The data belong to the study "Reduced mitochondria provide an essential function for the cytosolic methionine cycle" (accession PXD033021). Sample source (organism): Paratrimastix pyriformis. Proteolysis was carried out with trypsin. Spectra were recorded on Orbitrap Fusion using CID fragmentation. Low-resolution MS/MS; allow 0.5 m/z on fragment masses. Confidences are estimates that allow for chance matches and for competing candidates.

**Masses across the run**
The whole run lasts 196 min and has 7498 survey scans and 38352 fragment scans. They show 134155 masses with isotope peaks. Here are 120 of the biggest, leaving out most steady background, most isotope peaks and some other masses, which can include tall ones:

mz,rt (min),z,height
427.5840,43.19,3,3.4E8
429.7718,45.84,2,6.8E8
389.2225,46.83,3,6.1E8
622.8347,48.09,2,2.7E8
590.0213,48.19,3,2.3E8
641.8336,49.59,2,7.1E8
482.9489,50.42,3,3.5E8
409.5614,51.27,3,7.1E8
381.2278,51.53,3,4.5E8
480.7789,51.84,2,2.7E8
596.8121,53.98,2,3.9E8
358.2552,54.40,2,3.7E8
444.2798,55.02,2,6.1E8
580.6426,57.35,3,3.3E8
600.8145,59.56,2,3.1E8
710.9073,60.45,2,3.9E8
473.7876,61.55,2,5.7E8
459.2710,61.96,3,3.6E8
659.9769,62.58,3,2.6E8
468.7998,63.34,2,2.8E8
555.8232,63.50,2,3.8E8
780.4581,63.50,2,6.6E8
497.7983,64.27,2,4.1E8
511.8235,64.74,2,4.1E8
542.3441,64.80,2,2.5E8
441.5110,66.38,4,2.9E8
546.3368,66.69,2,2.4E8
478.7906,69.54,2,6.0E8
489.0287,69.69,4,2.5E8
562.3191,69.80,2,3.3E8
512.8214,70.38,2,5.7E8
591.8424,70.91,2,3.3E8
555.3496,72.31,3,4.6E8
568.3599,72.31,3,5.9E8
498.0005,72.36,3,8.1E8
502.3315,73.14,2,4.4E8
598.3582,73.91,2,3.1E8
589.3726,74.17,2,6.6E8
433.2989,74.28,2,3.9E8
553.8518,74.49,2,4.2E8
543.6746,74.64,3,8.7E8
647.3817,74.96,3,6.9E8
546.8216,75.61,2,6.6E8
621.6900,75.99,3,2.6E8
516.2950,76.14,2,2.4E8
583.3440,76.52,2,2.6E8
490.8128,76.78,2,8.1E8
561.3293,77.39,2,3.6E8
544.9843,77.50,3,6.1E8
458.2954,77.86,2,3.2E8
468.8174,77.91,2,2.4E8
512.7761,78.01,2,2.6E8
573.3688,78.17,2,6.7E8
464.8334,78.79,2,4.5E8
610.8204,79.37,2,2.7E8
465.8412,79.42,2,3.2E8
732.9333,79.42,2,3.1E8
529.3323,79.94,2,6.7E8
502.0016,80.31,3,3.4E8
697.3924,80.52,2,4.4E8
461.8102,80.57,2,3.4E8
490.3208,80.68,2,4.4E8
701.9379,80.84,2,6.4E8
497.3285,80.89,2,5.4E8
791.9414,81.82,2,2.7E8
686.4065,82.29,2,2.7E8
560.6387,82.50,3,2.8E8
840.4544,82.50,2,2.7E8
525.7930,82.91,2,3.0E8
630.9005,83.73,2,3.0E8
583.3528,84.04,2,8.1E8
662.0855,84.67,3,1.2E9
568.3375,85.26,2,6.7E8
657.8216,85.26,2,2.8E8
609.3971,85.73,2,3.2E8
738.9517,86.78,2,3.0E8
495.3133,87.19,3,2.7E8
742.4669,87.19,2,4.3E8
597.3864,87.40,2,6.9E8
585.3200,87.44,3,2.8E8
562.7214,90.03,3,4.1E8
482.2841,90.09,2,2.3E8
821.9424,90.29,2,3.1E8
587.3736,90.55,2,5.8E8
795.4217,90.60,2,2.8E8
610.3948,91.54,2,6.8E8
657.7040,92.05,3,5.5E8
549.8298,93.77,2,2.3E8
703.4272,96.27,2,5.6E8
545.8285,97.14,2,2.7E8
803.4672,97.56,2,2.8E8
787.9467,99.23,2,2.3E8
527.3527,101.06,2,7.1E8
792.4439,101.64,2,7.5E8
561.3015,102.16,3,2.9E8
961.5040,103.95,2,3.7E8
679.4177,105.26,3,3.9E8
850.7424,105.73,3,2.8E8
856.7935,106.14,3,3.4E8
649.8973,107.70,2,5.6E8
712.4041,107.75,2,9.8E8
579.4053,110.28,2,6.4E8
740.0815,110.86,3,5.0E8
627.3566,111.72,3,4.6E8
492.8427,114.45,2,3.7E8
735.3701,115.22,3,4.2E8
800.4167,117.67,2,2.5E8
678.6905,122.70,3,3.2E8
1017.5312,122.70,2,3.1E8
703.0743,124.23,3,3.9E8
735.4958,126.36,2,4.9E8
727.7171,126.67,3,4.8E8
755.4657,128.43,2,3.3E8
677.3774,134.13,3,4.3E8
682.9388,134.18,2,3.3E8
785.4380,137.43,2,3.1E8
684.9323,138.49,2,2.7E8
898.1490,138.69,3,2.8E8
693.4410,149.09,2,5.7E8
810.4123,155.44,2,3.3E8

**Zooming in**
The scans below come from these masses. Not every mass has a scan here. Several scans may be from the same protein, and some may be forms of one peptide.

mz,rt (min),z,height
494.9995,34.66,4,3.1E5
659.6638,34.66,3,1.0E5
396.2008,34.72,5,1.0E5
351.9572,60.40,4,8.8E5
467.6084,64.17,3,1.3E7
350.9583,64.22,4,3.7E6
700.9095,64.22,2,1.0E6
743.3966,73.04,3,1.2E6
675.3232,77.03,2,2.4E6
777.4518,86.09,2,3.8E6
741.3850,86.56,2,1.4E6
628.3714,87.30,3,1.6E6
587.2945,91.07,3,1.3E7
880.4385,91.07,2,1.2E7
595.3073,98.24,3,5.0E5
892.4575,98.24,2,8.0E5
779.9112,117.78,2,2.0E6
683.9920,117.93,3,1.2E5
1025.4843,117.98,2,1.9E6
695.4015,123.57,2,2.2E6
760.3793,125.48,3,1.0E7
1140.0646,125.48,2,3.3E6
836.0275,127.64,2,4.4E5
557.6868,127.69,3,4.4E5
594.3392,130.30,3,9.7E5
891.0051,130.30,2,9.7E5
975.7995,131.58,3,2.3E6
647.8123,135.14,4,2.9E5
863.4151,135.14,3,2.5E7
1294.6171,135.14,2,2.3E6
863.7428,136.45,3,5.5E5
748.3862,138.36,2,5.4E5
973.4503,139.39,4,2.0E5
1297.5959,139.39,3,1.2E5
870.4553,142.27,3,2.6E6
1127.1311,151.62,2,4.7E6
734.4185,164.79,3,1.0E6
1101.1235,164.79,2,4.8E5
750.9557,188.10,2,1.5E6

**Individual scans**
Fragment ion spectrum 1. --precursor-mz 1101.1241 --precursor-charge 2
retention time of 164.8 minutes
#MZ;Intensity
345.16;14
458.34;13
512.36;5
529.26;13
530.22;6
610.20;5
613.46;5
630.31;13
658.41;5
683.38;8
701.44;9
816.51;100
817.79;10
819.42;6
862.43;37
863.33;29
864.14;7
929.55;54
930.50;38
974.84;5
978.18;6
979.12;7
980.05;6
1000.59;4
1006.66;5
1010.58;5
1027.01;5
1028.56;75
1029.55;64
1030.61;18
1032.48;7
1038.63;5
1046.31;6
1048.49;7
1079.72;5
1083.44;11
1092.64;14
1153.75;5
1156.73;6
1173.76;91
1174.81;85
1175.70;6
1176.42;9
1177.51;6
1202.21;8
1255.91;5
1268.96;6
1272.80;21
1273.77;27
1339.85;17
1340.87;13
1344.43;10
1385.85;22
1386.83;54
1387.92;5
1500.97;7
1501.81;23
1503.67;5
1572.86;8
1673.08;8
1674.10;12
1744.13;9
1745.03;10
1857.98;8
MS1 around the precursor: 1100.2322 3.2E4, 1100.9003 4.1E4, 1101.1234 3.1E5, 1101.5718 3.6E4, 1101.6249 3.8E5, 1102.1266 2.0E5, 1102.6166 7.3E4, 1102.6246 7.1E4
Leading candidate: [+229.1629]-DIATADLVPVDLNAILYR, confident
Fragment matches: 862.43 is y7 | 1173.76 is y10 | 1272.80 is y11 | 1385.85 is y12 | 1500.97 is y13 | 1673.08 is y15 | 1744.13 is y16 | 345.16 is b1 | 458.34 is b2 | 529.26 is b3 | 630.31 is b4 | 701.44 is b5 | 816.51 is b6 | 929.55 is b7 | 1028.56 is b8 | 1339.85 is b11 | 1156.73 is y10-NH3 | 1255.91 is y11-NH3 | 512.36 is b3-NH3 | 683.38 is b5-H2O | 1010.58 is b8-H2O | 1000.59 is a8 | 530.22 is b3 13C | 930.50 is b7 13C | 1174.81 is y10 13C | 1340.87 is b11 13C | 1745.03 is y16 13C

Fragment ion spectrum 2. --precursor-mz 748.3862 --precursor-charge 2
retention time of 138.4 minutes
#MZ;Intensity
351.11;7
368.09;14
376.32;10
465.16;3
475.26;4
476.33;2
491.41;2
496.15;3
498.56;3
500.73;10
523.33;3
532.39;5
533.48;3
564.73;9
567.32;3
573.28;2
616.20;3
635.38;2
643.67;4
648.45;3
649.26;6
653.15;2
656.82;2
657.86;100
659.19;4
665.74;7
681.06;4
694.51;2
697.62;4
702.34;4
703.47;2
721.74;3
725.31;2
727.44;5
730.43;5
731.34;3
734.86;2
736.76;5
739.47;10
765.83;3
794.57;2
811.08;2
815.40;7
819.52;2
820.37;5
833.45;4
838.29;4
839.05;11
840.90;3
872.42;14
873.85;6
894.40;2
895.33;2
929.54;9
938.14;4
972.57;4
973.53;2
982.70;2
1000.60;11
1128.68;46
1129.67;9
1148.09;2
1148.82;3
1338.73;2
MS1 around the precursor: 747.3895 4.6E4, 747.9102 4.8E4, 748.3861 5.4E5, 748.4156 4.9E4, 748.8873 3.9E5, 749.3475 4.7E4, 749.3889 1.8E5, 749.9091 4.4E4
Leading candidate: [+229.1629]-TLEELNAQWY, confident
Fragment matches: 368.09 is y2 | 496.15 is y3 | 567.32 is y4 | 702.34 is b4 | 815.40 is b5 | 929.54 is b6 | 1000.60 is b7 | 1128.68 is b8 | 351.11 is y2-NH3 | 972.57 is a7 | 739.47 is precursor-H2O 2+ | 1129.67 is b8 13C

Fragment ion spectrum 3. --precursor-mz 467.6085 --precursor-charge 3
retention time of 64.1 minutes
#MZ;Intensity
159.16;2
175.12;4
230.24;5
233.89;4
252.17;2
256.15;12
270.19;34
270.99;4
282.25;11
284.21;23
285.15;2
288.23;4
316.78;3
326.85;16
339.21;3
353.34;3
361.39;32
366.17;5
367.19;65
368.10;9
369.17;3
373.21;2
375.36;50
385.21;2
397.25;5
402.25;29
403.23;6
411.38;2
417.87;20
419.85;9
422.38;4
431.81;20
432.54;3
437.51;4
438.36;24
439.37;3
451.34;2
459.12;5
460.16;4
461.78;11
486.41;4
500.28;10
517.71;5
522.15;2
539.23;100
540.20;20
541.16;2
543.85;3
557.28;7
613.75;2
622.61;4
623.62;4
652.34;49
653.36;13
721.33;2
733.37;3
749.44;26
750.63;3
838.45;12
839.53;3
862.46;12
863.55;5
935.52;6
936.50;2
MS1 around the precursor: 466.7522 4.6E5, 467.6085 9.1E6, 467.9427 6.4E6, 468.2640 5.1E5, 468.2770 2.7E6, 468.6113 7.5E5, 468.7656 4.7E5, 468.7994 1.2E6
Leading candidate: [+229.1629]-HVPWIHNLR, confident
Fragment matches: 175.12 is y1 | 288.23 is y2 | 402.25 is y3 | 539.23 is y4 | 652.34 is y5 | 326.85 is y5 2+ | 838.45 is y6 | 419.85 is y6 2+ | 935.52 is y7 | 517.71 is y8 2+ | 367.19 is b1 | 282.25 is b3 2+ | 749.44 is b4 | 375.36 is b4 2+ | 862.46 is b5 | 431.81 is b5 2+ | 500.28 is b6 2+ | 557.28 is b7 2+ | 613.75 is b8 2+ | 339.21 is a1 | 438.36 is a2 | 270.19 is y4 2+ or y2-H2O | 461.78 is precursor-H2O 3+ | 159.16 is Imm-W | 368.10 is b1 13C | 403.23 is y3 13C | 540.20 is y4 13C | 653.36 is y5 13C | 750.63 is b4 13C | 839.53 is y6 13C | 863.55 is b5 13C | 936.50 is y7 13C

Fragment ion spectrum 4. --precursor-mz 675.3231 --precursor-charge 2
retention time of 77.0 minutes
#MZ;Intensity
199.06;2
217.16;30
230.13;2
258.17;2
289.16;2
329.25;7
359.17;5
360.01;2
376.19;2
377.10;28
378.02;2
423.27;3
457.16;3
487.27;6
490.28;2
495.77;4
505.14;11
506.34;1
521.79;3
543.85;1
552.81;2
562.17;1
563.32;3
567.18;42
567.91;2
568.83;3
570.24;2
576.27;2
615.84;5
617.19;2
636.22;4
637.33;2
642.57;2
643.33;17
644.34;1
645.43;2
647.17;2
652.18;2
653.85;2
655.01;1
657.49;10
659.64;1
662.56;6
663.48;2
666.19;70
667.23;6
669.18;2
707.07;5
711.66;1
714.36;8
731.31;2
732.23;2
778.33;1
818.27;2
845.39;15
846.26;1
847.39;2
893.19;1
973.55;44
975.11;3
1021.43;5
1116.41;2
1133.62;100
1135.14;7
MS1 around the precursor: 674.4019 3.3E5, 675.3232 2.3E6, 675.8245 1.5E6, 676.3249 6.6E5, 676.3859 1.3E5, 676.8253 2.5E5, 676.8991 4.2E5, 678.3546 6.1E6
Leading candidate: [+229.1629]-VGAGEAMQC[+57.0215]PT, confident
Fragment matches: 217.16 is y2 | 377.10 is y3 | 505.14 is y4 | 636.22 is y5 | 1021.43 is y10 | 329.25 is b1 | 457.16 is b3 | 643.33 is b5 | 714.36 is b6 | 845.39 is b7 | 973.55 is b8 | 1133.62 is b9 | 359.17 is y3-H2O | 818.27 is y7-H2O | 666.19 is precursor-H2O 2+ | 378.02 is y3 13C | 506.34 is y4 13C | 637.33 is y5 13C | 644.34 is b5 13C | 846.26 is b7 13C

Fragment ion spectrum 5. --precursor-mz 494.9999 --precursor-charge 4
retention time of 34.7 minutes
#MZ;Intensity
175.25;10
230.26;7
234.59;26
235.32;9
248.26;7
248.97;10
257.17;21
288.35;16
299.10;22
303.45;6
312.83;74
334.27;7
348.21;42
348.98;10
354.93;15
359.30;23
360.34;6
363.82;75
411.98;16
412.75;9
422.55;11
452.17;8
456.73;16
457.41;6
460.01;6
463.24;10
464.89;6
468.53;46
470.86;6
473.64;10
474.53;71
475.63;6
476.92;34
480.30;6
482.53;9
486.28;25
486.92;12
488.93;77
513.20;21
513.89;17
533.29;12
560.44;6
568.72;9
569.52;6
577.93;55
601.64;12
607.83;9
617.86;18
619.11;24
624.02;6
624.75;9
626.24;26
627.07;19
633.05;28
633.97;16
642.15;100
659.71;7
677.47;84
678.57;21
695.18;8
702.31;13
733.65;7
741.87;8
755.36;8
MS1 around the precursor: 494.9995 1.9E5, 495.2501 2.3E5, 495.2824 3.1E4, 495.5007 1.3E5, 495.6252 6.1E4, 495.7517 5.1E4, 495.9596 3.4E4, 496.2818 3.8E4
Leading candidate: [+229.1629]-EHQAQELADEEHRR, confident
Fragment matches: 175.25 is y1 | 363.82 is y5 2+ | 456.73 is y7 2+ | 513.20 is y8 2+ | 577.93 is y9 2+ | 642.15 is y10 2+ | 677.47 is y11 2+ | 359.30 is b1 | 312.83 is b3 2+ | 695.18 is b4 | 348.21 is b4 2+ | 476.92 is b6 2+ | 533.29 is b7 2+ | 626.24 is b9 2+ | 755.36 is b11 2+ | 468.53 is y3 or a2 | 568.72 is b8 2+ or y9-H2O 2+ | 360.34 is b1 13C

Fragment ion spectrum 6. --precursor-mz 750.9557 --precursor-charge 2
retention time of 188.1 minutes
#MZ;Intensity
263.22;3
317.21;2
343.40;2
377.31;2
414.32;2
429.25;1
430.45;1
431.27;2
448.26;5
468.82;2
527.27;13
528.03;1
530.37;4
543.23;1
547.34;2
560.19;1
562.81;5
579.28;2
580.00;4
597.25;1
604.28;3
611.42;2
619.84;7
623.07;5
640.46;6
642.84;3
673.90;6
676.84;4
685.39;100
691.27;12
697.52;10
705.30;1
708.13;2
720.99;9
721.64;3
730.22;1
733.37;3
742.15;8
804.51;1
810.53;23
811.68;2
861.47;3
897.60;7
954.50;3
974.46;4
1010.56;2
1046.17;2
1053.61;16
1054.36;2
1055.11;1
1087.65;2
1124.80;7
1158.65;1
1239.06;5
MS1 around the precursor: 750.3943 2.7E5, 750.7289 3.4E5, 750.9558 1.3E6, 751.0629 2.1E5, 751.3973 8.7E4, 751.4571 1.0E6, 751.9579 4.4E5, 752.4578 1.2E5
Leading candidate: [+229.1629]-LALLGISGVANML, confident
Fragment matches: 263.22 is y2 | 377.31 is y3 | 448.26 is y4 | 604.28 is y6 | 691.27 is y7 | 861.47 is y9 | 974.46 is y10 | 414.32 is b2 | 527.27 is b3 | 640.46 is b4 | 697.52 is b5 | 810.53 is b6 | 897.60 is b7 | 954.50 is b8 | 1053.61 is b9 | 1124.80 is b10 | 530.37 is y5-NH3 | 742.15 is precursor-H2O 2+ | 811.68 is b6 13C

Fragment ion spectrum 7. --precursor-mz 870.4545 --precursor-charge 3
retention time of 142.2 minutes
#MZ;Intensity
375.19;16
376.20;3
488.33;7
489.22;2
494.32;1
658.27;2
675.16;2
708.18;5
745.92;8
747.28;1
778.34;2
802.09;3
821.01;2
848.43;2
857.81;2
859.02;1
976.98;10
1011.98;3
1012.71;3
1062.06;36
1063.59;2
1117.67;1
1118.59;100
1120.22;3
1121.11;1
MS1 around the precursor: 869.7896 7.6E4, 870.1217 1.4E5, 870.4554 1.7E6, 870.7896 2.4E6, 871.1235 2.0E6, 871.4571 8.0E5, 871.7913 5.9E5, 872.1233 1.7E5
Leading candidate: [+229.1629]-GGAFNSC[+57.0215]LMGC[+57.0215]K[+229.1629]PIAVLPAGM, possible
Fragment matches: 375.19 is y4 | 488.33 is y5 | 976.98 is b14 2+ | 1011.98 is b15 2+ | 1118.59 is b17 2+ | 376.20 is y4 13C | 489.22 is y5 13C

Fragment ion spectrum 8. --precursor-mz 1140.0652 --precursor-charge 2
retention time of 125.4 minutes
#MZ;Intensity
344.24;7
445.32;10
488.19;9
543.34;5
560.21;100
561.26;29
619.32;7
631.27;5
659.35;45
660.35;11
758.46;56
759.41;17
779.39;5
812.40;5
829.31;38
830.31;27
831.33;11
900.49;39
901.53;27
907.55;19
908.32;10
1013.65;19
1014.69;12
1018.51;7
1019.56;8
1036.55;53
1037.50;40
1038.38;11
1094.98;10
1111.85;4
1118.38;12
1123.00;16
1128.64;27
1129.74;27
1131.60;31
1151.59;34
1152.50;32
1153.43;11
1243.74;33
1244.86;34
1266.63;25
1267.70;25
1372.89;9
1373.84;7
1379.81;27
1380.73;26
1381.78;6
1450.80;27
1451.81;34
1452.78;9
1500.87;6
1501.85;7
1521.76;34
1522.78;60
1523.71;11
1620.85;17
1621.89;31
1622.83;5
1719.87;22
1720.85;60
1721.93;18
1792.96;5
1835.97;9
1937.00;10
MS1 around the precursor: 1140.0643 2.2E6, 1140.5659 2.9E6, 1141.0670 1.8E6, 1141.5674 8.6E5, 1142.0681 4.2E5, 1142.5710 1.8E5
Leading candidate: [+229.1629]-NTDVVAALDDEQC[+57.0215]MSIIR, confident
Fragment matches: 488.19 is y4 | 619.32 is y5 | 779.39 is y6 | 907.55 is y7 | 1036.55 is y8 | 1151.59 is y9 | 1266.63 is y10 | 1379.81 is y11 | 1450.80 is y12 | 1521.76 is y13 | 1620.85 is y14 | 1719.87 is y15 | 344.24 is b1 | 445.32 is b2 | 560.21 is b3 | 659.35 is b4 | 758.46 is b5 | 829.31 is b6 | 900.49 is b7 | 1013.65 is b8 | 1128.64 is b9 | 1243.74 is b10 | 1372.89 is b11 | 1500.87 is b12 | 1018.51 is y8-H2O | 1019.56 is y8-NH3 | 543.34 is b3-NH3 | 812.40 is b6-NH3 | 1111.85 is b9-NH3 | 631.27 is a4 | 561.26 is b3 13C | 660.35 is b4 13C | 759.41 is b5 13C | 901.53 is b7 13C | 1014.69 is b8 13C | 1037.50 is y8 13C | 1267.70 is y10 13C | 1373.84 is b11 13C | 1380.73 is y11 13C

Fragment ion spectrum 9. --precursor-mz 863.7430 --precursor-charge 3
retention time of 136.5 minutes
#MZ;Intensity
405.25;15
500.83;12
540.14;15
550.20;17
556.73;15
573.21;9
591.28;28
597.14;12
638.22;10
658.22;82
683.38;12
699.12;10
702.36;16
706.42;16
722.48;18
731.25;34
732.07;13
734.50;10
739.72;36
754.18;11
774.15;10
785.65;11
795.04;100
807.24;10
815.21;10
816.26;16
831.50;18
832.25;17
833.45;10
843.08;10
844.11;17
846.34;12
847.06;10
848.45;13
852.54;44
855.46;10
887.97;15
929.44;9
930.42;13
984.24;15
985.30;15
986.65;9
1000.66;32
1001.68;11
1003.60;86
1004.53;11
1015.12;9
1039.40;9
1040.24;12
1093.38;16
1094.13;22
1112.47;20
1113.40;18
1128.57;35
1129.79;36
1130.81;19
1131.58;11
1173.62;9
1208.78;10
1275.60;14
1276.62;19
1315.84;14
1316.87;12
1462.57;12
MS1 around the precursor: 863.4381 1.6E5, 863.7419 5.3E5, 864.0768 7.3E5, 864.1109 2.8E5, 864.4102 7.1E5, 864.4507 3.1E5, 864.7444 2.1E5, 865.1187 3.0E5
Relative to scan 2, the neutral mass is about 1093.45 Da heavier. Shared peaks include scan 2's b4, b6 and b8.
Leading candidate: [+229.1629]-TLEELNAQWYQDDYWTQ[+0.9840]R, probable
Fragment matches: 405.25 is y3 | 591.28 is y4 | 984.24 is y7 | 1112.47 is y8 | 556.73 is y8 2+ | 1275.60 is y9 | 638.22 is y9 2+ | 731.25 is y10 2+ | 887.97 is y13 2+ | 1129.79 is y17 2+ | 702.36 is b4 | 929.44 is b6 | 1128.57 is b8 | 658.22 is b9 2+ | 739.72 is b10 2+ | 573.21 is b3 or y4-H2O

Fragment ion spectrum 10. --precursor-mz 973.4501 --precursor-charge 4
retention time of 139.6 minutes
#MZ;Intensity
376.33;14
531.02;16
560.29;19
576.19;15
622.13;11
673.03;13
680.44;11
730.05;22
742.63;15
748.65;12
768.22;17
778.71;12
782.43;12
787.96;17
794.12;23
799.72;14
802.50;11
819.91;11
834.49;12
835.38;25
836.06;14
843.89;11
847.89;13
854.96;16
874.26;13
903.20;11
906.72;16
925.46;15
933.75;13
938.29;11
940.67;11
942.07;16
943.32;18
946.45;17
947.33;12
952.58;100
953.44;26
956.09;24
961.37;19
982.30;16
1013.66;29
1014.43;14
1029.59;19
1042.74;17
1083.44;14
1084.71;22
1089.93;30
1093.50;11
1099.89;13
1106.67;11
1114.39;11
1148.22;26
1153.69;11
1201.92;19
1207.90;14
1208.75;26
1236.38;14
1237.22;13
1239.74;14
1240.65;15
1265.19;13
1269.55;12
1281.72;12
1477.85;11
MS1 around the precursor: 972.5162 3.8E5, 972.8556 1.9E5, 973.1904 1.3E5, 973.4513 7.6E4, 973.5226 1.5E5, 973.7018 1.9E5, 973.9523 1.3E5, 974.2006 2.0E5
Leading candidate: [+229.1629]-AQFPEC[+57.0215]VSLTNPLNQQTC[+57.0215]GSC[+57.0215]WTFSSTGAAADR, probable
Fragment matches: 560.29 is y6 | 835.38 is y9 | 982.30 is y10 | 1083.44 is y11 | 1269.55 is y12 | 1207.90 is y22 2+ | 1265.19 is y23 2+ | 576.19 is b3 | 802.50 is b5

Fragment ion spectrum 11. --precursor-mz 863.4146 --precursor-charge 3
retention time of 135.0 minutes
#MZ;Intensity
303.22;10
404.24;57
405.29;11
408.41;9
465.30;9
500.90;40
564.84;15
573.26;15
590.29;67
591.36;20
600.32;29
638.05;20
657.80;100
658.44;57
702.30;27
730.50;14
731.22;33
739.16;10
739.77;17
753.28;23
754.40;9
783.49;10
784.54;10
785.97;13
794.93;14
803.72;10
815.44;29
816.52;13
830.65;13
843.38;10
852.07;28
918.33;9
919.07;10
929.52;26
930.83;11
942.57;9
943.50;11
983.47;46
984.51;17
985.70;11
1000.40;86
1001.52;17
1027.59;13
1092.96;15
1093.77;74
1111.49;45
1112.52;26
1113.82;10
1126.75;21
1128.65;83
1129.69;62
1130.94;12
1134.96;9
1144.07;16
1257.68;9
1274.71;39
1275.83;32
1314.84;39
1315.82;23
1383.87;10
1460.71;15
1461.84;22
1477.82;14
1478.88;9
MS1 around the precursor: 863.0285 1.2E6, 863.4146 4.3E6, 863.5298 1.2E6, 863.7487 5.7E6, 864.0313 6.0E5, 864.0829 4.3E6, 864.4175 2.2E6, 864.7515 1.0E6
Against scan 9, this peptide measures about 0.99 Da lighter. Recurring here: scan 9's b4, b6, b8, b9 2+, y9 2+ and y10 2+.
Leading candidate: [+229.1629]-TLEELNAQWYQDDYWTQR, confident
Fragment matches: 303.22 is y2 | 404.24 is y3 | 590.29 is y4 | 753.28 is y5 | 983.47 is y7 | 1111.49 is y8 | 1274.71 is y9 | 638.05 is y9 2+ | 1460.71 is y10 | 731.22 is y10 2+ | 830.65 is y12 2+ | 702.30 is b4 | 815.44 is b5 | 408.41 is b5 2+ | 929.52 is b6 | 500.90 is b7 2+ | 1128.65 is b8 | 1314.84 is b9 | 657.80 is b9 2+ | 1477.82 is b10 | 803.72 is b11 2+ | 918.33 is b13 2+ | 1092.96 is b15 2+ | 785.97 is y11-H2O 2+ | 852.07 is b12-H2O 2+ | 573.26 is b3 or y4-NH3 | 405.29 is y3 13C | 591.36 is y4 13C | 754.40 is y5 13C | 816.52 is b5 13C | 984.51 is y7 13C | 1112.52 is y8 13C | 1275.83 is y9 13C | 1315.82 is b9 13C | 1478.88 is b10 13C

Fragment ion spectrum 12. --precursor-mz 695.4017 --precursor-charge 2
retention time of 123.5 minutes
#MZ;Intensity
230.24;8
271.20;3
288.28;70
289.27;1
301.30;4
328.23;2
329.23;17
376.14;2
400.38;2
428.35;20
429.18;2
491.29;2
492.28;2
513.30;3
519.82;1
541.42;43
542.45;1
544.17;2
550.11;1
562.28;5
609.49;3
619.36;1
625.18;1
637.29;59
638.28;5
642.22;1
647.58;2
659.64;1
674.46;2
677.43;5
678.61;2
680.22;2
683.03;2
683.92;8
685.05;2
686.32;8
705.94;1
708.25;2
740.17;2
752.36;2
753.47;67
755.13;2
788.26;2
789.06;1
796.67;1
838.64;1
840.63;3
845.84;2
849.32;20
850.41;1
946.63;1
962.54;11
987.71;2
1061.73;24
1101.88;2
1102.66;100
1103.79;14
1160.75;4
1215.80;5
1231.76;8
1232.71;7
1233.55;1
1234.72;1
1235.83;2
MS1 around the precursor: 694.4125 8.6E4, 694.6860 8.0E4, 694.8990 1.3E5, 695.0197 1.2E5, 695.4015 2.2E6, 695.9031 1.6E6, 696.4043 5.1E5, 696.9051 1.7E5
Leading candidate: [+229.1629]-VVIPDSFDLR, confident
Fragment matches: 288.28 is y2 | 637.29 is y5 | 752.36 is y6 | 849.32 is y7 | 962.54 is y8 | 1061.73 is y9 | 329.23 is b1 | 428.35 is b2 | 541.42 is b3 | 753.47 is b5 | 840.63 is b6 | 987.71 is b7 | 1102.66 is b8 | 1215.80 is b9 | 271.20 is y2-NH3 | 301.30 is a1 | 400.38 is a2 | 513.30 is a3 | 429.18 is b2 13C | 542.45 is b3 13C | 638.28 is y5 13C | 850.41 is y7 13C | 1103.79 is b8 13C

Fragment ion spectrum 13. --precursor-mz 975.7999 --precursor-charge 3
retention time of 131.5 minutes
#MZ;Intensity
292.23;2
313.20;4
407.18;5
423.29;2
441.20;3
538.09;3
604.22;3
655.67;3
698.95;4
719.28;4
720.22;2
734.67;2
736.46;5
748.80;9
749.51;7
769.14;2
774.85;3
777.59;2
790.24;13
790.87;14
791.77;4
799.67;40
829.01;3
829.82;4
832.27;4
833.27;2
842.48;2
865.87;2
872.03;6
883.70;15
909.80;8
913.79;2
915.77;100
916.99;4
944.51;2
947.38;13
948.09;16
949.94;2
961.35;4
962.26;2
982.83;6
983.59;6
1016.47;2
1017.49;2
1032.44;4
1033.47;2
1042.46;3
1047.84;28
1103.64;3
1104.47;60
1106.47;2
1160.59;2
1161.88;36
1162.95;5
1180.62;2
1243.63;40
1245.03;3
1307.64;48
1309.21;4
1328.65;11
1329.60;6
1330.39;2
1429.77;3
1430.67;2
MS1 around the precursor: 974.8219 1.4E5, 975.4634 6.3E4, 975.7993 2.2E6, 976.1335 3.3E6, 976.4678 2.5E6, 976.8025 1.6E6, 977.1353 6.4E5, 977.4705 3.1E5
Leading candidate: [+229.1629]-LQELEAEHGPYTPAQAEIDYQMY, confident
Fragment matches: 313.20 is y2 | 441.20 is y3 | 604.22 is y4 | 719.28 is y5 | 832.27 is y6 | 961.35 is y7 | 1032.44 is y8 | 1160.59 is y9 | 1328.65 is y11 | 1429.77 is y12 | 842.48 is b5 | 748.80 is b11 2+ | 799.67 is b12 2+ | 883.70 is b14 2+ | 947.38 is b15 2+ | 1047.84 is b17 2+ | 1104.47 is b18 2+ | 1161.88 is b19 2+ | 1307.64 is b21 2+ | 423.29 is y3-H2O | 790.87 is b12-H2O 2+ or b12-NH3 2+ | 720.22 is y5 13C | 833.27 is y6 13C | 962.26 is y7 13C | 1033.47 is y8 13C | 1329.60 is y11 13C | 1430.67 is y12 13C

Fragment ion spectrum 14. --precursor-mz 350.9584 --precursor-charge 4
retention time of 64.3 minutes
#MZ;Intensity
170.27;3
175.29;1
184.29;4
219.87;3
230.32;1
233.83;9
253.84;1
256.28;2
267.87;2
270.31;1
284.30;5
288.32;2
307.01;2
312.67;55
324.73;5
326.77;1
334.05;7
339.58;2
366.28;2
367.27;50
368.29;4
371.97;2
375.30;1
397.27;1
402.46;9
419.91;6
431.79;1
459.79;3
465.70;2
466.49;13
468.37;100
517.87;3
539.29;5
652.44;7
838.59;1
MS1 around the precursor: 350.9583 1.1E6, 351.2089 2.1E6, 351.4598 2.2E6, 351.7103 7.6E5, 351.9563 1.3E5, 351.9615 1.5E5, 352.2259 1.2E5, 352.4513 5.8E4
The same neutral mass as scan 3, at another charge and at about the same time. Shared peaks include scan 3's b1, y3, y4, y5, y6 2+ and y8 2+.
Leading candidate: [+229.1629]-HVPWIHNLR, confident
Fragment matches: 402.46 is y3 | 539.29 is y4 | 652.44 is y5 | 419.91 is y6 2+ | 468.37 is y7 2+ | 312.67 is y7 3+ | 517.87 is y8 2+ | 367.27 is b1 | 184.29 is b1 2+ | 466.49 is b2 | 233.83 is b2 2+ | 334.05 is b6 3+ | 368.29 is b1 13C

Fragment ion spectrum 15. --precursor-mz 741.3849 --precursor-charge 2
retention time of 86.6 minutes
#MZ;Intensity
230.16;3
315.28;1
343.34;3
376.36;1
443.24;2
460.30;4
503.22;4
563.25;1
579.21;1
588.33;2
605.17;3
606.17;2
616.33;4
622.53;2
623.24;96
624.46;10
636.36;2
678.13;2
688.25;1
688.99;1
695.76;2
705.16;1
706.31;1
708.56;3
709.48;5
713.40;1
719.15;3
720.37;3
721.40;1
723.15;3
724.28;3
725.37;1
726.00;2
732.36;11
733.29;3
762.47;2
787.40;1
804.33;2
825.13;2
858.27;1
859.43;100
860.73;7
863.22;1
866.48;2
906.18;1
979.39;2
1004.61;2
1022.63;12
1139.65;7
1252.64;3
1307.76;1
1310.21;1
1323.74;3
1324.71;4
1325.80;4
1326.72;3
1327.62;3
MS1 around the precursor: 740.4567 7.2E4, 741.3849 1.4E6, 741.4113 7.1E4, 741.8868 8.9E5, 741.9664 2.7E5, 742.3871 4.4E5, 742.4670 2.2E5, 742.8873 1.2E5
Leading candidate: [+229.1629]-LC[+57.0215]LQDYPSTR, confident
Fragment matches: 460.30 is y4 | 623.24 is y5 | 979.39 is y8 | 1139.65 is y9 | 343.34 is b1 | 503.22 is b2 | 616.33 is b3 | 859.43 is b5 | 1022.63 is b6 | 443.24 is y4-NH3 | 605.17 is y5-H2O | 732.36 is precursor-H2O 2+

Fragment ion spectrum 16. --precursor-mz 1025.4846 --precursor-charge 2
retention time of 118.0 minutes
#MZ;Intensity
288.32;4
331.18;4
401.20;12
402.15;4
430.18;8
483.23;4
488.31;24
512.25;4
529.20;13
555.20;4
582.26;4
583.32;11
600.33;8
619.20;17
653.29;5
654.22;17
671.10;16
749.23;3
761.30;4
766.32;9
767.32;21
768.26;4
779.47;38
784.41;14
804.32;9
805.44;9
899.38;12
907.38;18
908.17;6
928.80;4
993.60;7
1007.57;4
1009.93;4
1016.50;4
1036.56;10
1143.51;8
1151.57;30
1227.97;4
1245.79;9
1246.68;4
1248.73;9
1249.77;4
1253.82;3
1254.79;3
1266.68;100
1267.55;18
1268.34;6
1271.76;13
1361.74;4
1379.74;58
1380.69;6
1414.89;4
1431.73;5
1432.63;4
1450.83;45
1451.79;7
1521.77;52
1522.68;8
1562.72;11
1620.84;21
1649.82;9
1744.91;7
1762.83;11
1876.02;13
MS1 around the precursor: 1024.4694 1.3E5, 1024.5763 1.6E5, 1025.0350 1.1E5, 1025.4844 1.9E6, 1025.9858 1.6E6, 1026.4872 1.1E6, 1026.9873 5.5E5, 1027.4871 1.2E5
Against scan 8, this peptide measures about 229.16 Da lighter. Recurring here: that scan's y7, y8, y9, y10, y11, y12, y13 and y14. Shifted by that mass: scan 8's b3 to 331.18, b4 to 430.18, b5 to 529.20, b6 to 600.33, b7 to 671.10.
Leading candidate: NTDVVAALDDEQC[+57.0215]MSIIR, confident
Fragment matches: 288.32 is y2 | 401.20 is y3 | 488.31 is y4 | 619.20 is y5 | 779.47 is y6 | 907.38 is y7 | 1036.56 is y8 | 1151.57 is y9 | 1266.68 is y10 | 1379.74 is y11 | 1450.83 is y12 | 1521.77 is y13 | 1620.84 is y14 | 331.18 is b3 | 430.18 is b4 | 529.20 is b5 | 600.33 is b6 | 671.10 is b7 | 784.41 is b8 | 899.38 is b9 | 1143.51 is b11 | 1271.76 is b12 | 1431.73 is b13 | 1562.72 is b14 | 1649.82 is b15 | 1762.83 is b16 | 1876.02 is b17 | 1248.73 is y10-H2O | 1361.74 is y11-H2O | 512.25 is b5-NH3 | 582.26 is b6-H2O | 583.32 is b6-NH3 | 653.29 is b7-H2O | 654.22 is b7-NH3 | 766.32 is b8-H2O | 767.32 is b8-NH3 | 1253.82 is b12-H2O | 1744.91 is b16-H2O | 1016.50 is precursor-H2O 2+ | 768.26 is b8-NH3 13C | 1249.77 is y10-H2O 13C | 1267.55 is y10 13C | 1380.69 is y11 13C | 1451.79 is y12 13C | 1522.68 is y13 13C

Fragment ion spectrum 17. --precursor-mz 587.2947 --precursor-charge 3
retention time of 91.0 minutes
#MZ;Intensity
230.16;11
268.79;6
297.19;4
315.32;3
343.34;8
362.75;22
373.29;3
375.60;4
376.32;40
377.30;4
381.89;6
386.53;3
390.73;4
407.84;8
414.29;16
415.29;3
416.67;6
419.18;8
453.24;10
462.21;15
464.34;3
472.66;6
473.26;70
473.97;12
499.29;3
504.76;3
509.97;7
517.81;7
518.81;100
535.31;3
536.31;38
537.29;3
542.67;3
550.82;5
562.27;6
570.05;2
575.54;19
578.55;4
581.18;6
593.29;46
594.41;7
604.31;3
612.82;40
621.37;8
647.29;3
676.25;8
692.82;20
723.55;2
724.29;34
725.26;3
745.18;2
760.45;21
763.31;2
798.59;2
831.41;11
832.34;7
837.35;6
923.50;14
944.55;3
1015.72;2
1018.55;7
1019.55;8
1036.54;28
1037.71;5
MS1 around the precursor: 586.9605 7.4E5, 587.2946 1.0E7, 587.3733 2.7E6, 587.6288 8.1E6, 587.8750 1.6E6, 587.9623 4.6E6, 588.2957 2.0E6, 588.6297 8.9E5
Leading candidate: [+229.1629]-GGAFNSC[+57.0215]LMGC[+57.0215]K[+229.1629], confident
Fragment matches: 376.32 is y1 | 536.31 is y2 | 593.29 is y3 | 297.19 is y3 2+ | 724.29 is y4 | 362.75 is y4 2+ | 837.35 is y5 | 419.18 is y5 2+ | 499.29 is y6 2+ | 562.27 is b4 | 763.31 is b6 | 923.50 is b7 | 462.21 is b7 2+ | 1036.54 is b8 | 518.81 is b8 2+ | 612.82 is b10 2+ | 692.82 is b11 2+ | 453.24 is b7-H2O 2+ | 575.54 is b9-H2O 2+ | 377.30 is y1 13C | 537.29 is y2 13C | 594.41 is y3 13C | 725.26 is y4 13C | 1037.71 is b8 13C

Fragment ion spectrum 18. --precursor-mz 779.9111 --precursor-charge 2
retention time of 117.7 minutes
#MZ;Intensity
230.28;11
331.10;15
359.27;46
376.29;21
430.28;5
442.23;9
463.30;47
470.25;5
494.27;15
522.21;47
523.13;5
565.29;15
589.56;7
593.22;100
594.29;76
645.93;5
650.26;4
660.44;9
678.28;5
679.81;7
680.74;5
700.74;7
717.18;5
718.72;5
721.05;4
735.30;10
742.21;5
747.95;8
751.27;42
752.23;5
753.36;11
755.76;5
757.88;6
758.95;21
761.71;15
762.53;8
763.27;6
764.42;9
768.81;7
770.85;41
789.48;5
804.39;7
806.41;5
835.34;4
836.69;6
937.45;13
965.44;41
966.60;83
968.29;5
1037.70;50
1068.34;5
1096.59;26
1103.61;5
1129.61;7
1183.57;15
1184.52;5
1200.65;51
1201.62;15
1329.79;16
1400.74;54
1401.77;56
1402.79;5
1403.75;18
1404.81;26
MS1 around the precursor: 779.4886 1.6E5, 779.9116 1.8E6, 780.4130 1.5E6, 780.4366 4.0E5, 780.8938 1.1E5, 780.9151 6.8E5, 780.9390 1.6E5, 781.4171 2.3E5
Leading candidate: [+229.1629]-EYAWWMSK[+229.1629], confident
Fragment matches: 376.29 is y1 | 463.30 is y2 | 966.60 is y5 | 1037.70 is y6 | 1200.65 is y7 | 359.27 is b1 | 522.21 is b2 | 593.22 is b3 | 965.44 is b5 | 1096.59 is b6 | 1183.57 is b7 | 331.10 is a1 | 494.27 is a2 | 565.29 is a3 | 937.45 is a5 | 770.85 is precursor-H2O 2+ | 523.13 is b2 13C | 1184.52 is b7 13C | 1201.62 is y7 13C

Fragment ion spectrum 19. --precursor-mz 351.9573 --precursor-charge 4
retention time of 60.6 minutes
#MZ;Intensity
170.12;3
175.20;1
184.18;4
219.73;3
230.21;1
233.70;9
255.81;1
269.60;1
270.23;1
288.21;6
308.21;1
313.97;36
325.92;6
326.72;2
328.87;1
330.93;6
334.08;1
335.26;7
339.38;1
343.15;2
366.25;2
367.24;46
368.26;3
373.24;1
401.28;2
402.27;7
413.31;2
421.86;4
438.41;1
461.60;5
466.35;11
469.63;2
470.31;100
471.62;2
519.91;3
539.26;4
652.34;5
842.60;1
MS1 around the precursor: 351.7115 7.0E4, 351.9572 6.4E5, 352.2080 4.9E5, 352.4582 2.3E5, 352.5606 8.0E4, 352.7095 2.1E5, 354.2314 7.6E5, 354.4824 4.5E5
Against scan 14, this peptide measures about 4.00 Da heavier. Recurring here: that scan's b1, b1 2+, b2, b2 2+, y3, y4 and y5. Moved by the same mass, divided by the ion's charge: scan 14's y6 2+ to 421.86, y7 2+ to 470.31, y7 3+ to 313.97, y8 2+ to 519.91.
Leading candidate: [+229.1629]-HVPW[+3.9949]IHNLR, probable
Fragment matches: 288.21 is y2 | 402.27 is y3 | 539.26 is y4 | 652.34 is y5 | 421.86 is y6 2+ | 470.31 is y7 2+ | 313.97 is y7 3+ | 519.91 is y8 2+ | 367.24 is b1 | 184.18 is b1 2+ | 466.35 is b2 | 233.70 is b2 2+

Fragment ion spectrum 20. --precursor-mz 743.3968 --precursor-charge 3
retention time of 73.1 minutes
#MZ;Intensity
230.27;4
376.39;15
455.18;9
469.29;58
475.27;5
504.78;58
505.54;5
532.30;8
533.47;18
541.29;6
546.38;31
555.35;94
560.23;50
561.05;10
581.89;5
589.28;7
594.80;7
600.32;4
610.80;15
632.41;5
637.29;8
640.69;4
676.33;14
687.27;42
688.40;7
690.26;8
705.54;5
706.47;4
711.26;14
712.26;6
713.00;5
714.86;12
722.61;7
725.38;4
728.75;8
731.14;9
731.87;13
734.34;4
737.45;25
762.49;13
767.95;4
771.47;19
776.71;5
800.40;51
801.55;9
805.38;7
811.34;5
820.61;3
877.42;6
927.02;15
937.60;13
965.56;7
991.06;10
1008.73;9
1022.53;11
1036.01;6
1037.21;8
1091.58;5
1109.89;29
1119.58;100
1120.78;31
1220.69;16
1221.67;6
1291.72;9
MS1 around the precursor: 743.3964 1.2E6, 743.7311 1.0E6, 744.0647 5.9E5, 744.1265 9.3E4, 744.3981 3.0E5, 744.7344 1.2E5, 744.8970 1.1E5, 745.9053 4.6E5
Leading candidate: [+229.1629]-SLGAEIHATPGC[+57.0215]ESNVK[+229.1629], confident
Fragment matches: 376.39 is y1 | 475.27 is y2 | 589.28 is y3 | 676.33 is y4 | 805.38 is y5 | 965.56 is y6 | 1022.53 is y7 | 1119.58 is y8 | 560.23 is y8 2+ | 1220.69 is y9 | 610.80 is y9 2+ | 1291.72 is y10 | 714.86 is y11 2+ | 771.47 is y12 2+ | 687.27 is b5 | 800.40 is b6 | 937.60 is b7 | 1008.73 is b8 | 504.78 is b8 2+ | 555.35 is b9 2+ | 820.61 is b14 2+ | 877.42 is b15 2+ | 927.02 is b16 2+ | 762.49 is y12-H2O 2+ | 1091.58 is b9-H2O | 546.38 is b9-H2O 2+ | 767.95 is b13-H2O 2+ | 469.29 is b7 2+ or b3-H2O | 737.45 is precursor-H2O 3+ | 688.40 is b5 13C | 801.55 is b6 13C | 1120.78 is y8 13C | 1221.67 is y9 13C

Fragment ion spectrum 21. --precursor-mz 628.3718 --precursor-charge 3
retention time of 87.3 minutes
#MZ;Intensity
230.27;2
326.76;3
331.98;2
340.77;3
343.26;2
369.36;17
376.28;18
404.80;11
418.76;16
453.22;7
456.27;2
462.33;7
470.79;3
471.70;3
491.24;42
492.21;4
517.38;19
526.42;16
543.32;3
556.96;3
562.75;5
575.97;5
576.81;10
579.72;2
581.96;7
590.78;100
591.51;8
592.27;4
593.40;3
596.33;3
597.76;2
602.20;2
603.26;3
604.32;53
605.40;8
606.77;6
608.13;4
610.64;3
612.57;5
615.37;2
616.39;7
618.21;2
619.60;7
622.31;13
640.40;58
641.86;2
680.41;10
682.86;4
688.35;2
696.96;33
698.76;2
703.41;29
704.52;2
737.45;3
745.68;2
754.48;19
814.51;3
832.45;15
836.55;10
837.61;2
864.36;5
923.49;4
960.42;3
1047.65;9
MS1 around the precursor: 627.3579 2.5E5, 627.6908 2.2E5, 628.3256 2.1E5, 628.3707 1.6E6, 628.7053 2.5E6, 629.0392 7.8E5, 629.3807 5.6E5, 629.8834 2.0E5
Leading candidate: [+229.1629]-LLSHGVSQEVIDK[+229.1629], confident
Fragment matches: 376.28 is y1 | 491.24 is y2 | 604.32 is y3 | 703.41 is y4 | 832.45 is y5 | 1047.65 is y7 | 343.26 is b1 | 456.27 is b2 | 543.32 is b3 | 680.41 is b4 | 340.77 is b4 2+ | 737.45 is b5 | 369.36 is b5 2+ | 836.55 is b6 | 418.76 is b6 2+ | 923.49 is b7 | 462.33 is b7 2+ | 526.42 is b8 2+ | 590.78 is b9 2+ | 640.40 is b10 2+ | 696.96 is b11 2+ | 754.48 is b12 2+ | 814.51 is y5-H2O | 517.38 is b8-H2O 2+ | 622.31 is precursor-H2O 3+ | 492.21 is y2 13C | 605.40 is y3 13C | 704.52 is y4 13C | 837.61 is b6 13C

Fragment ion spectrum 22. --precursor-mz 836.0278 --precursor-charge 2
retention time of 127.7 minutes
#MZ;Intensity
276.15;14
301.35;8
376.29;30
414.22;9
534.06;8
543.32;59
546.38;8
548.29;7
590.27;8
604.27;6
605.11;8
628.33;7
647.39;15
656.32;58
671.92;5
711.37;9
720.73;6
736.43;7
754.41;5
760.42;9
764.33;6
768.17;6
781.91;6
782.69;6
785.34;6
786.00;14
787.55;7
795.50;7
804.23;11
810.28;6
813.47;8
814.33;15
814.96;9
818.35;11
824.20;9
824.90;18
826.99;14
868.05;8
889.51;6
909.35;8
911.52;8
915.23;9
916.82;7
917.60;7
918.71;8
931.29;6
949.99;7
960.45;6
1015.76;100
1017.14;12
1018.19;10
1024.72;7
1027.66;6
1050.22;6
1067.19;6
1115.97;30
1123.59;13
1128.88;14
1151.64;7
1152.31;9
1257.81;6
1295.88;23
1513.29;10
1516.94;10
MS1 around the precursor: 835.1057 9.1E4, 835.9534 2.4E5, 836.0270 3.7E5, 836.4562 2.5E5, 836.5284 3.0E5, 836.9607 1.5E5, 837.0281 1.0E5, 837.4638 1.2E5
Leading candidate: [+229.1629]-ALEIPSAITGIK[+229.1629], confident
Fragment matches: 376.29 is y1 | 546.38 is y3 | 647.39 is y4 | 760.42 is y5 | 918.71 is y7 | 1015.76 is y8 | 1128.88 is y9 | 1257.81 is y10 | 301.35 is b1 | 414.22 is b2 | 543.32 is b3 | 656.32 is b4 | 911.52 is b7 | 1024.72 is b8 | 1295.88 is b11 | 813.47 is y6-H2O | 628.33 is a4 | 826.99 is precursor-H2O 2+

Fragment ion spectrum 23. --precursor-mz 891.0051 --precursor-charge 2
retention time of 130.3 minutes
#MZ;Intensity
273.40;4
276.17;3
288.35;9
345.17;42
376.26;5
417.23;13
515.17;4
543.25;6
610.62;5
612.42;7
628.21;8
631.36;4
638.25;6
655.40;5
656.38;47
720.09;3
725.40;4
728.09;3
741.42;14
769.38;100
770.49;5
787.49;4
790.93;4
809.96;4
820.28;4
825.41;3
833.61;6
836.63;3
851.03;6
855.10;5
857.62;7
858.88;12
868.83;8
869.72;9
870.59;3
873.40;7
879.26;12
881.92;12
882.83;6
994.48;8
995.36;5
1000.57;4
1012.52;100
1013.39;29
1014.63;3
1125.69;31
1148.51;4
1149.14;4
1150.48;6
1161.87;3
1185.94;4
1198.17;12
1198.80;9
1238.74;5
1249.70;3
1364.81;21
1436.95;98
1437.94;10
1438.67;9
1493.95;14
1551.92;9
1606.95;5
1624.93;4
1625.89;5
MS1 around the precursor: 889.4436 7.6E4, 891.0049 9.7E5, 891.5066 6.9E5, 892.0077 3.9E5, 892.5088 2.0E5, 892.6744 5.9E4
Leading candidate: [+229.1629]-DPTLIPQGVVDELR, confident
Fragment matches: 288.35 is y2 | 417.23 is y3 | 631.36 is y5 | 787.49 is y7 | 1012.52 is y9 | 1125.69 is y10 | 1238.74 is y11 | 1436.95 is y13 | 345.17 is b1 | 543.25 is b3 | 656.38 is b4 | 769.38 is b5 | 994.48 is b7 | 1150.48 is b9 | 1249.70 is b10 | 1364.81 is b11 | 1493.95 is b12 | 1606.95 is b13 | 638.25 is b4-H2O | 628.21 is a4 | 741.42 is a5 | 881.92 is precursor-H2O 2+ | 995.36 is b7 13C | 1013.39 is y9 13C | 1437.94 is y13 13C

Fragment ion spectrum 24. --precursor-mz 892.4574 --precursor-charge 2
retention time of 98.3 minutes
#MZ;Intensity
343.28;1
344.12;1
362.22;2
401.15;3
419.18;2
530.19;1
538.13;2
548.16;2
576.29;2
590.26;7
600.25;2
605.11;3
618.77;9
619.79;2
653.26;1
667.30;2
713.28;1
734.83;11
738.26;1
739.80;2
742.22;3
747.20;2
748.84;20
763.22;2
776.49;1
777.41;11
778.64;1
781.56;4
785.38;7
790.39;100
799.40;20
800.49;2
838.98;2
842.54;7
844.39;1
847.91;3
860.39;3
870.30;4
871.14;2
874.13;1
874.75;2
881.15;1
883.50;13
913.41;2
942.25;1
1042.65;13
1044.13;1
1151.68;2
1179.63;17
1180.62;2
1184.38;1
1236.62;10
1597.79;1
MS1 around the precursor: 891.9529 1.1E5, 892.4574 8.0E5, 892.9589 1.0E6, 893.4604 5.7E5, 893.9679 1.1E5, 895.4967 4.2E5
Compared with scan 13, the neutral mass is about 1141.48 Da lighter. Shared peaks include scan 13's b5, b11 2+ and b12 2+.
Leading candidate: [+229.1629]-LQELEAEHGPYTPA, confident
Fragment matches: 548.16 is y5 | 605.11 is y6 | 742.22 is y7 | 600.25 is b3 | 842.54 is b5 | 913.41 is b6 | 1042.65 is b7 | 1179.63 is b8 | 590.26 is b8 2+ | 1236.62 is b9 | 618.77 is b9 2+ | 667.30 is b10 2+ | 748.84 is b11 2+ | 799.40 is b12 2+ | 847.91 is b13 2+ | 790.39 is b12-H2O 2+ | 883.50 is precursor-H2O 2+ | 1180.62 is b8 13C

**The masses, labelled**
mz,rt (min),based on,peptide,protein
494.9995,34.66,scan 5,[+229.1629]-EHQAQELADEEHRR,Uncharacterized protein (A0ABQ8UHY6)
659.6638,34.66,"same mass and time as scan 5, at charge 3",[+229.1629]-EHQAQELADEEHRR,Uncharacterized protein (A0ABQ8UHY6)
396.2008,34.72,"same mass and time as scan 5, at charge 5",[+229.1629]-EHQAQELADEEHRR,Uncharacterized protein (A0ABQ8UHY6)
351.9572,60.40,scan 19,[+229.1629]-HVPW[+3.9949]IHNLR,Trehalase (A0ABQ8UFV5)
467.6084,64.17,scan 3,[+229.1629]-HVPWIHNLR,Trehalase (A0ABQ8UFV5)
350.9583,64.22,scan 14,[+229.1629]-HVPWIHNLR,Trehalase (A0ABQ8UFV5)
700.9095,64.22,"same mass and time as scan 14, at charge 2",[+229.1629]-HVPWIHNLR,Trehalase (A0ABQ8UFV5)
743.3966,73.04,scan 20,[+229.1629]-SLGAEIHATPGC[+57.0215]ESNVK[+229.1629],Trehalase (A0ABQ8UFV5)
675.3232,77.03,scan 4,[+229.1629]-VGAGEAMQC[+57.0215]PT,Trehalase (A0ABQ8UFV5)
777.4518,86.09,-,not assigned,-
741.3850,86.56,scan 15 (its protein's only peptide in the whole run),[+229.1629]-LC[+57.0215]LQDYPSTR,Uncharacterized protein (A0ABQ8URJ5) (rests on one peptide)
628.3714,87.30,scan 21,[+229.1629]-LLSHGVSQEVIDK[+229.1629],Trehalase (A0ABQ8UFV5)
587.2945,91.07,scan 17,[+229.1629]-GGAFNSC[+57.0215]LMGC[+57.0215]K[+229.1629],Trehalase (A0ABQ8UFV5)
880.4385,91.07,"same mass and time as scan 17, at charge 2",[+229.1629]-GGAFNSC[+57.0215]LMGC[+57.0215]K[+229.1629],Trehalase (A0ABQ8UFV5)
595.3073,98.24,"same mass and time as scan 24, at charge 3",[+229.1629]-LQELEAEHGPYTPA,Trehalase (A0ABQ8UFV5)
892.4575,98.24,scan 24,[+229.1629]-LQELEAEHGPYTPA,Trehalase (A0ABQ8UFV5)
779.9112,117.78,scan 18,[+229.1629]-EYAWWMSK[+229.1629],Trehalase (A0ABQ8UFV5)
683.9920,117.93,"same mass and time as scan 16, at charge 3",NTDVVAALDDEQC[+57.0215]MSIIR,Trehalase (A0ABQ8UFV5)
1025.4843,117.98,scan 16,NTDVVAALDDEQC[+57.0215]MSIIR,Trehalase (A0ABQ8UFV5)
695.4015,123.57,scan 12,[+229.1629]-VVIPDSFDLR,C1 family cathepsin B20 (A0ABQ8UIH0)
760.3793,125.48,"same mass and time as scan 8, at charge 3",[+229.1629]-NTDVVAALDDEQC[+57.0215]MSIIR,Trehalase (A0ABQ8UFV5)
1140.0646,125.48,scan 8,[+229.1629]-NTDVVAALDDEQC[+57.0215]MSIIR,Trehalase (A0ABQ8UFV5)
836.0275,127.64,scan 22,[+229.1629]-ALEIPSAITGIK[+229.1629],Trehalase (A0ABQ8UFV5)
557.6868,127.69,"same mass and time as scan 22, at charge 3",[+229.1629]-ALEIPSAITGIK[+229.1629],Trehalase (A0ABQ8UFV5)
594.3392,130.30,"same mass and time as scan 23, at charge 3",[+229.1629]-DPTLIPQGVVDELR,Trehalase (A0ABQ8UFV5)
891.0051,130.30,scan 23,[+229.1629]-DPTLIPQGVVDELR,Trehalase (A0ABQ8UFV5)
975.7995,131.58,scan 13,[+229.1629]-LQELEAEHGPYTPAQAEIDYQMY,Trehalase (A0ABQ8UFV5)
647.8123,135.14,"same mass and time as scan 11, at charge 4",[+229.1629]-TLEELNAQWYQDDYWTQR,Trehalase (A0ABQ8UFV5)
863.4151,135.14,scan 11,[+229.1629]-TLEELNAQWYQDDYWTQR,Trehalase (A0ABQ8UFV5)
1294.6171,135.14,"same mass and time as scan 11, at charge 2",[+229.1629]-TLEELNAQWYQDDYWTQR,Trehalase (A0ABQ8UFV5)
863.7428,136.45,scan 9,[+229.1629]-TLEELNAQWYQDDYWTQ[+0.9840]R,Trehalase (A0ABQ8UFV5)
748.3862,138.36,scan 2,[+229.1629]-TLEELNAQWY,Trehalase (A0ABQ8UFV5)
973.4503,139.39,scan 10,[+229.1629]-AQFPEC[+57.0215]VSLTNPLNQQTC[+57.0215]GSC[+57.0215]WTFSSTGAAADR,C1 family cathepsin B20 (A0ABQ8UIH0)
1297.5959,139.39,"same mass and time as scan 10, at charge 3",[+229.1629]-AQFPEC[+57.0215]VSLTNPLNQQTC[+57.0215]GSC[+57.0215]WTFSSTGAAADR,C1 family cathepsin B20 (A0ABQ8UIH0)
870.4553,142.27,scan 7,[+229.1629]-GGAFNSC[+57.0215]LMGC[+57.0215]K[+229.1629]PIAVLPAGM (uncertain),"Trehalase (A0ABQ8UFV5), if the peptide is right"
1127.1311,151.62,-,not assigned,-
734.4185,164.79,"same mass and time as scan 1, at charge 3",[+229.1629]-DIATADLVPVDLNAILYR,Trehalase (A0ABQ8UFV5)
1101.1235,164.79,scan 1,[+229.1629]-DIATADLVPVDLNAILYR,Trehalase (A0ABQ8UFV5)
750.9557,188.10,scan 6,[+229.1629]-LALLGISGVANML,Trehalase (A0ABQ8UFV5)

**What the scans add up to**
- Scans 1, 2, 3, 4, 6, 8, 9, 11, 13, 14, 16, 17, 18, 19, 20, 21, 22, 23 and 24: 15 peptides of Trehalase (PAPYR_6111, A0ABQ8UFV5). These scans cover residues 263-270, 344-361, 607-620, 653-664, 716-727, 746-762, 844-854, 872-898, 909-934, 966-988 and 1023-1040 of its 1071 residues. Scan 7 may belong here too.
- Scans 10 and 12: 2 peptides of C1 family cathepsin B20 (PAPYR_8095, A0ABQ8UIH0). These scans cover residues 60-102 of its 651 residues.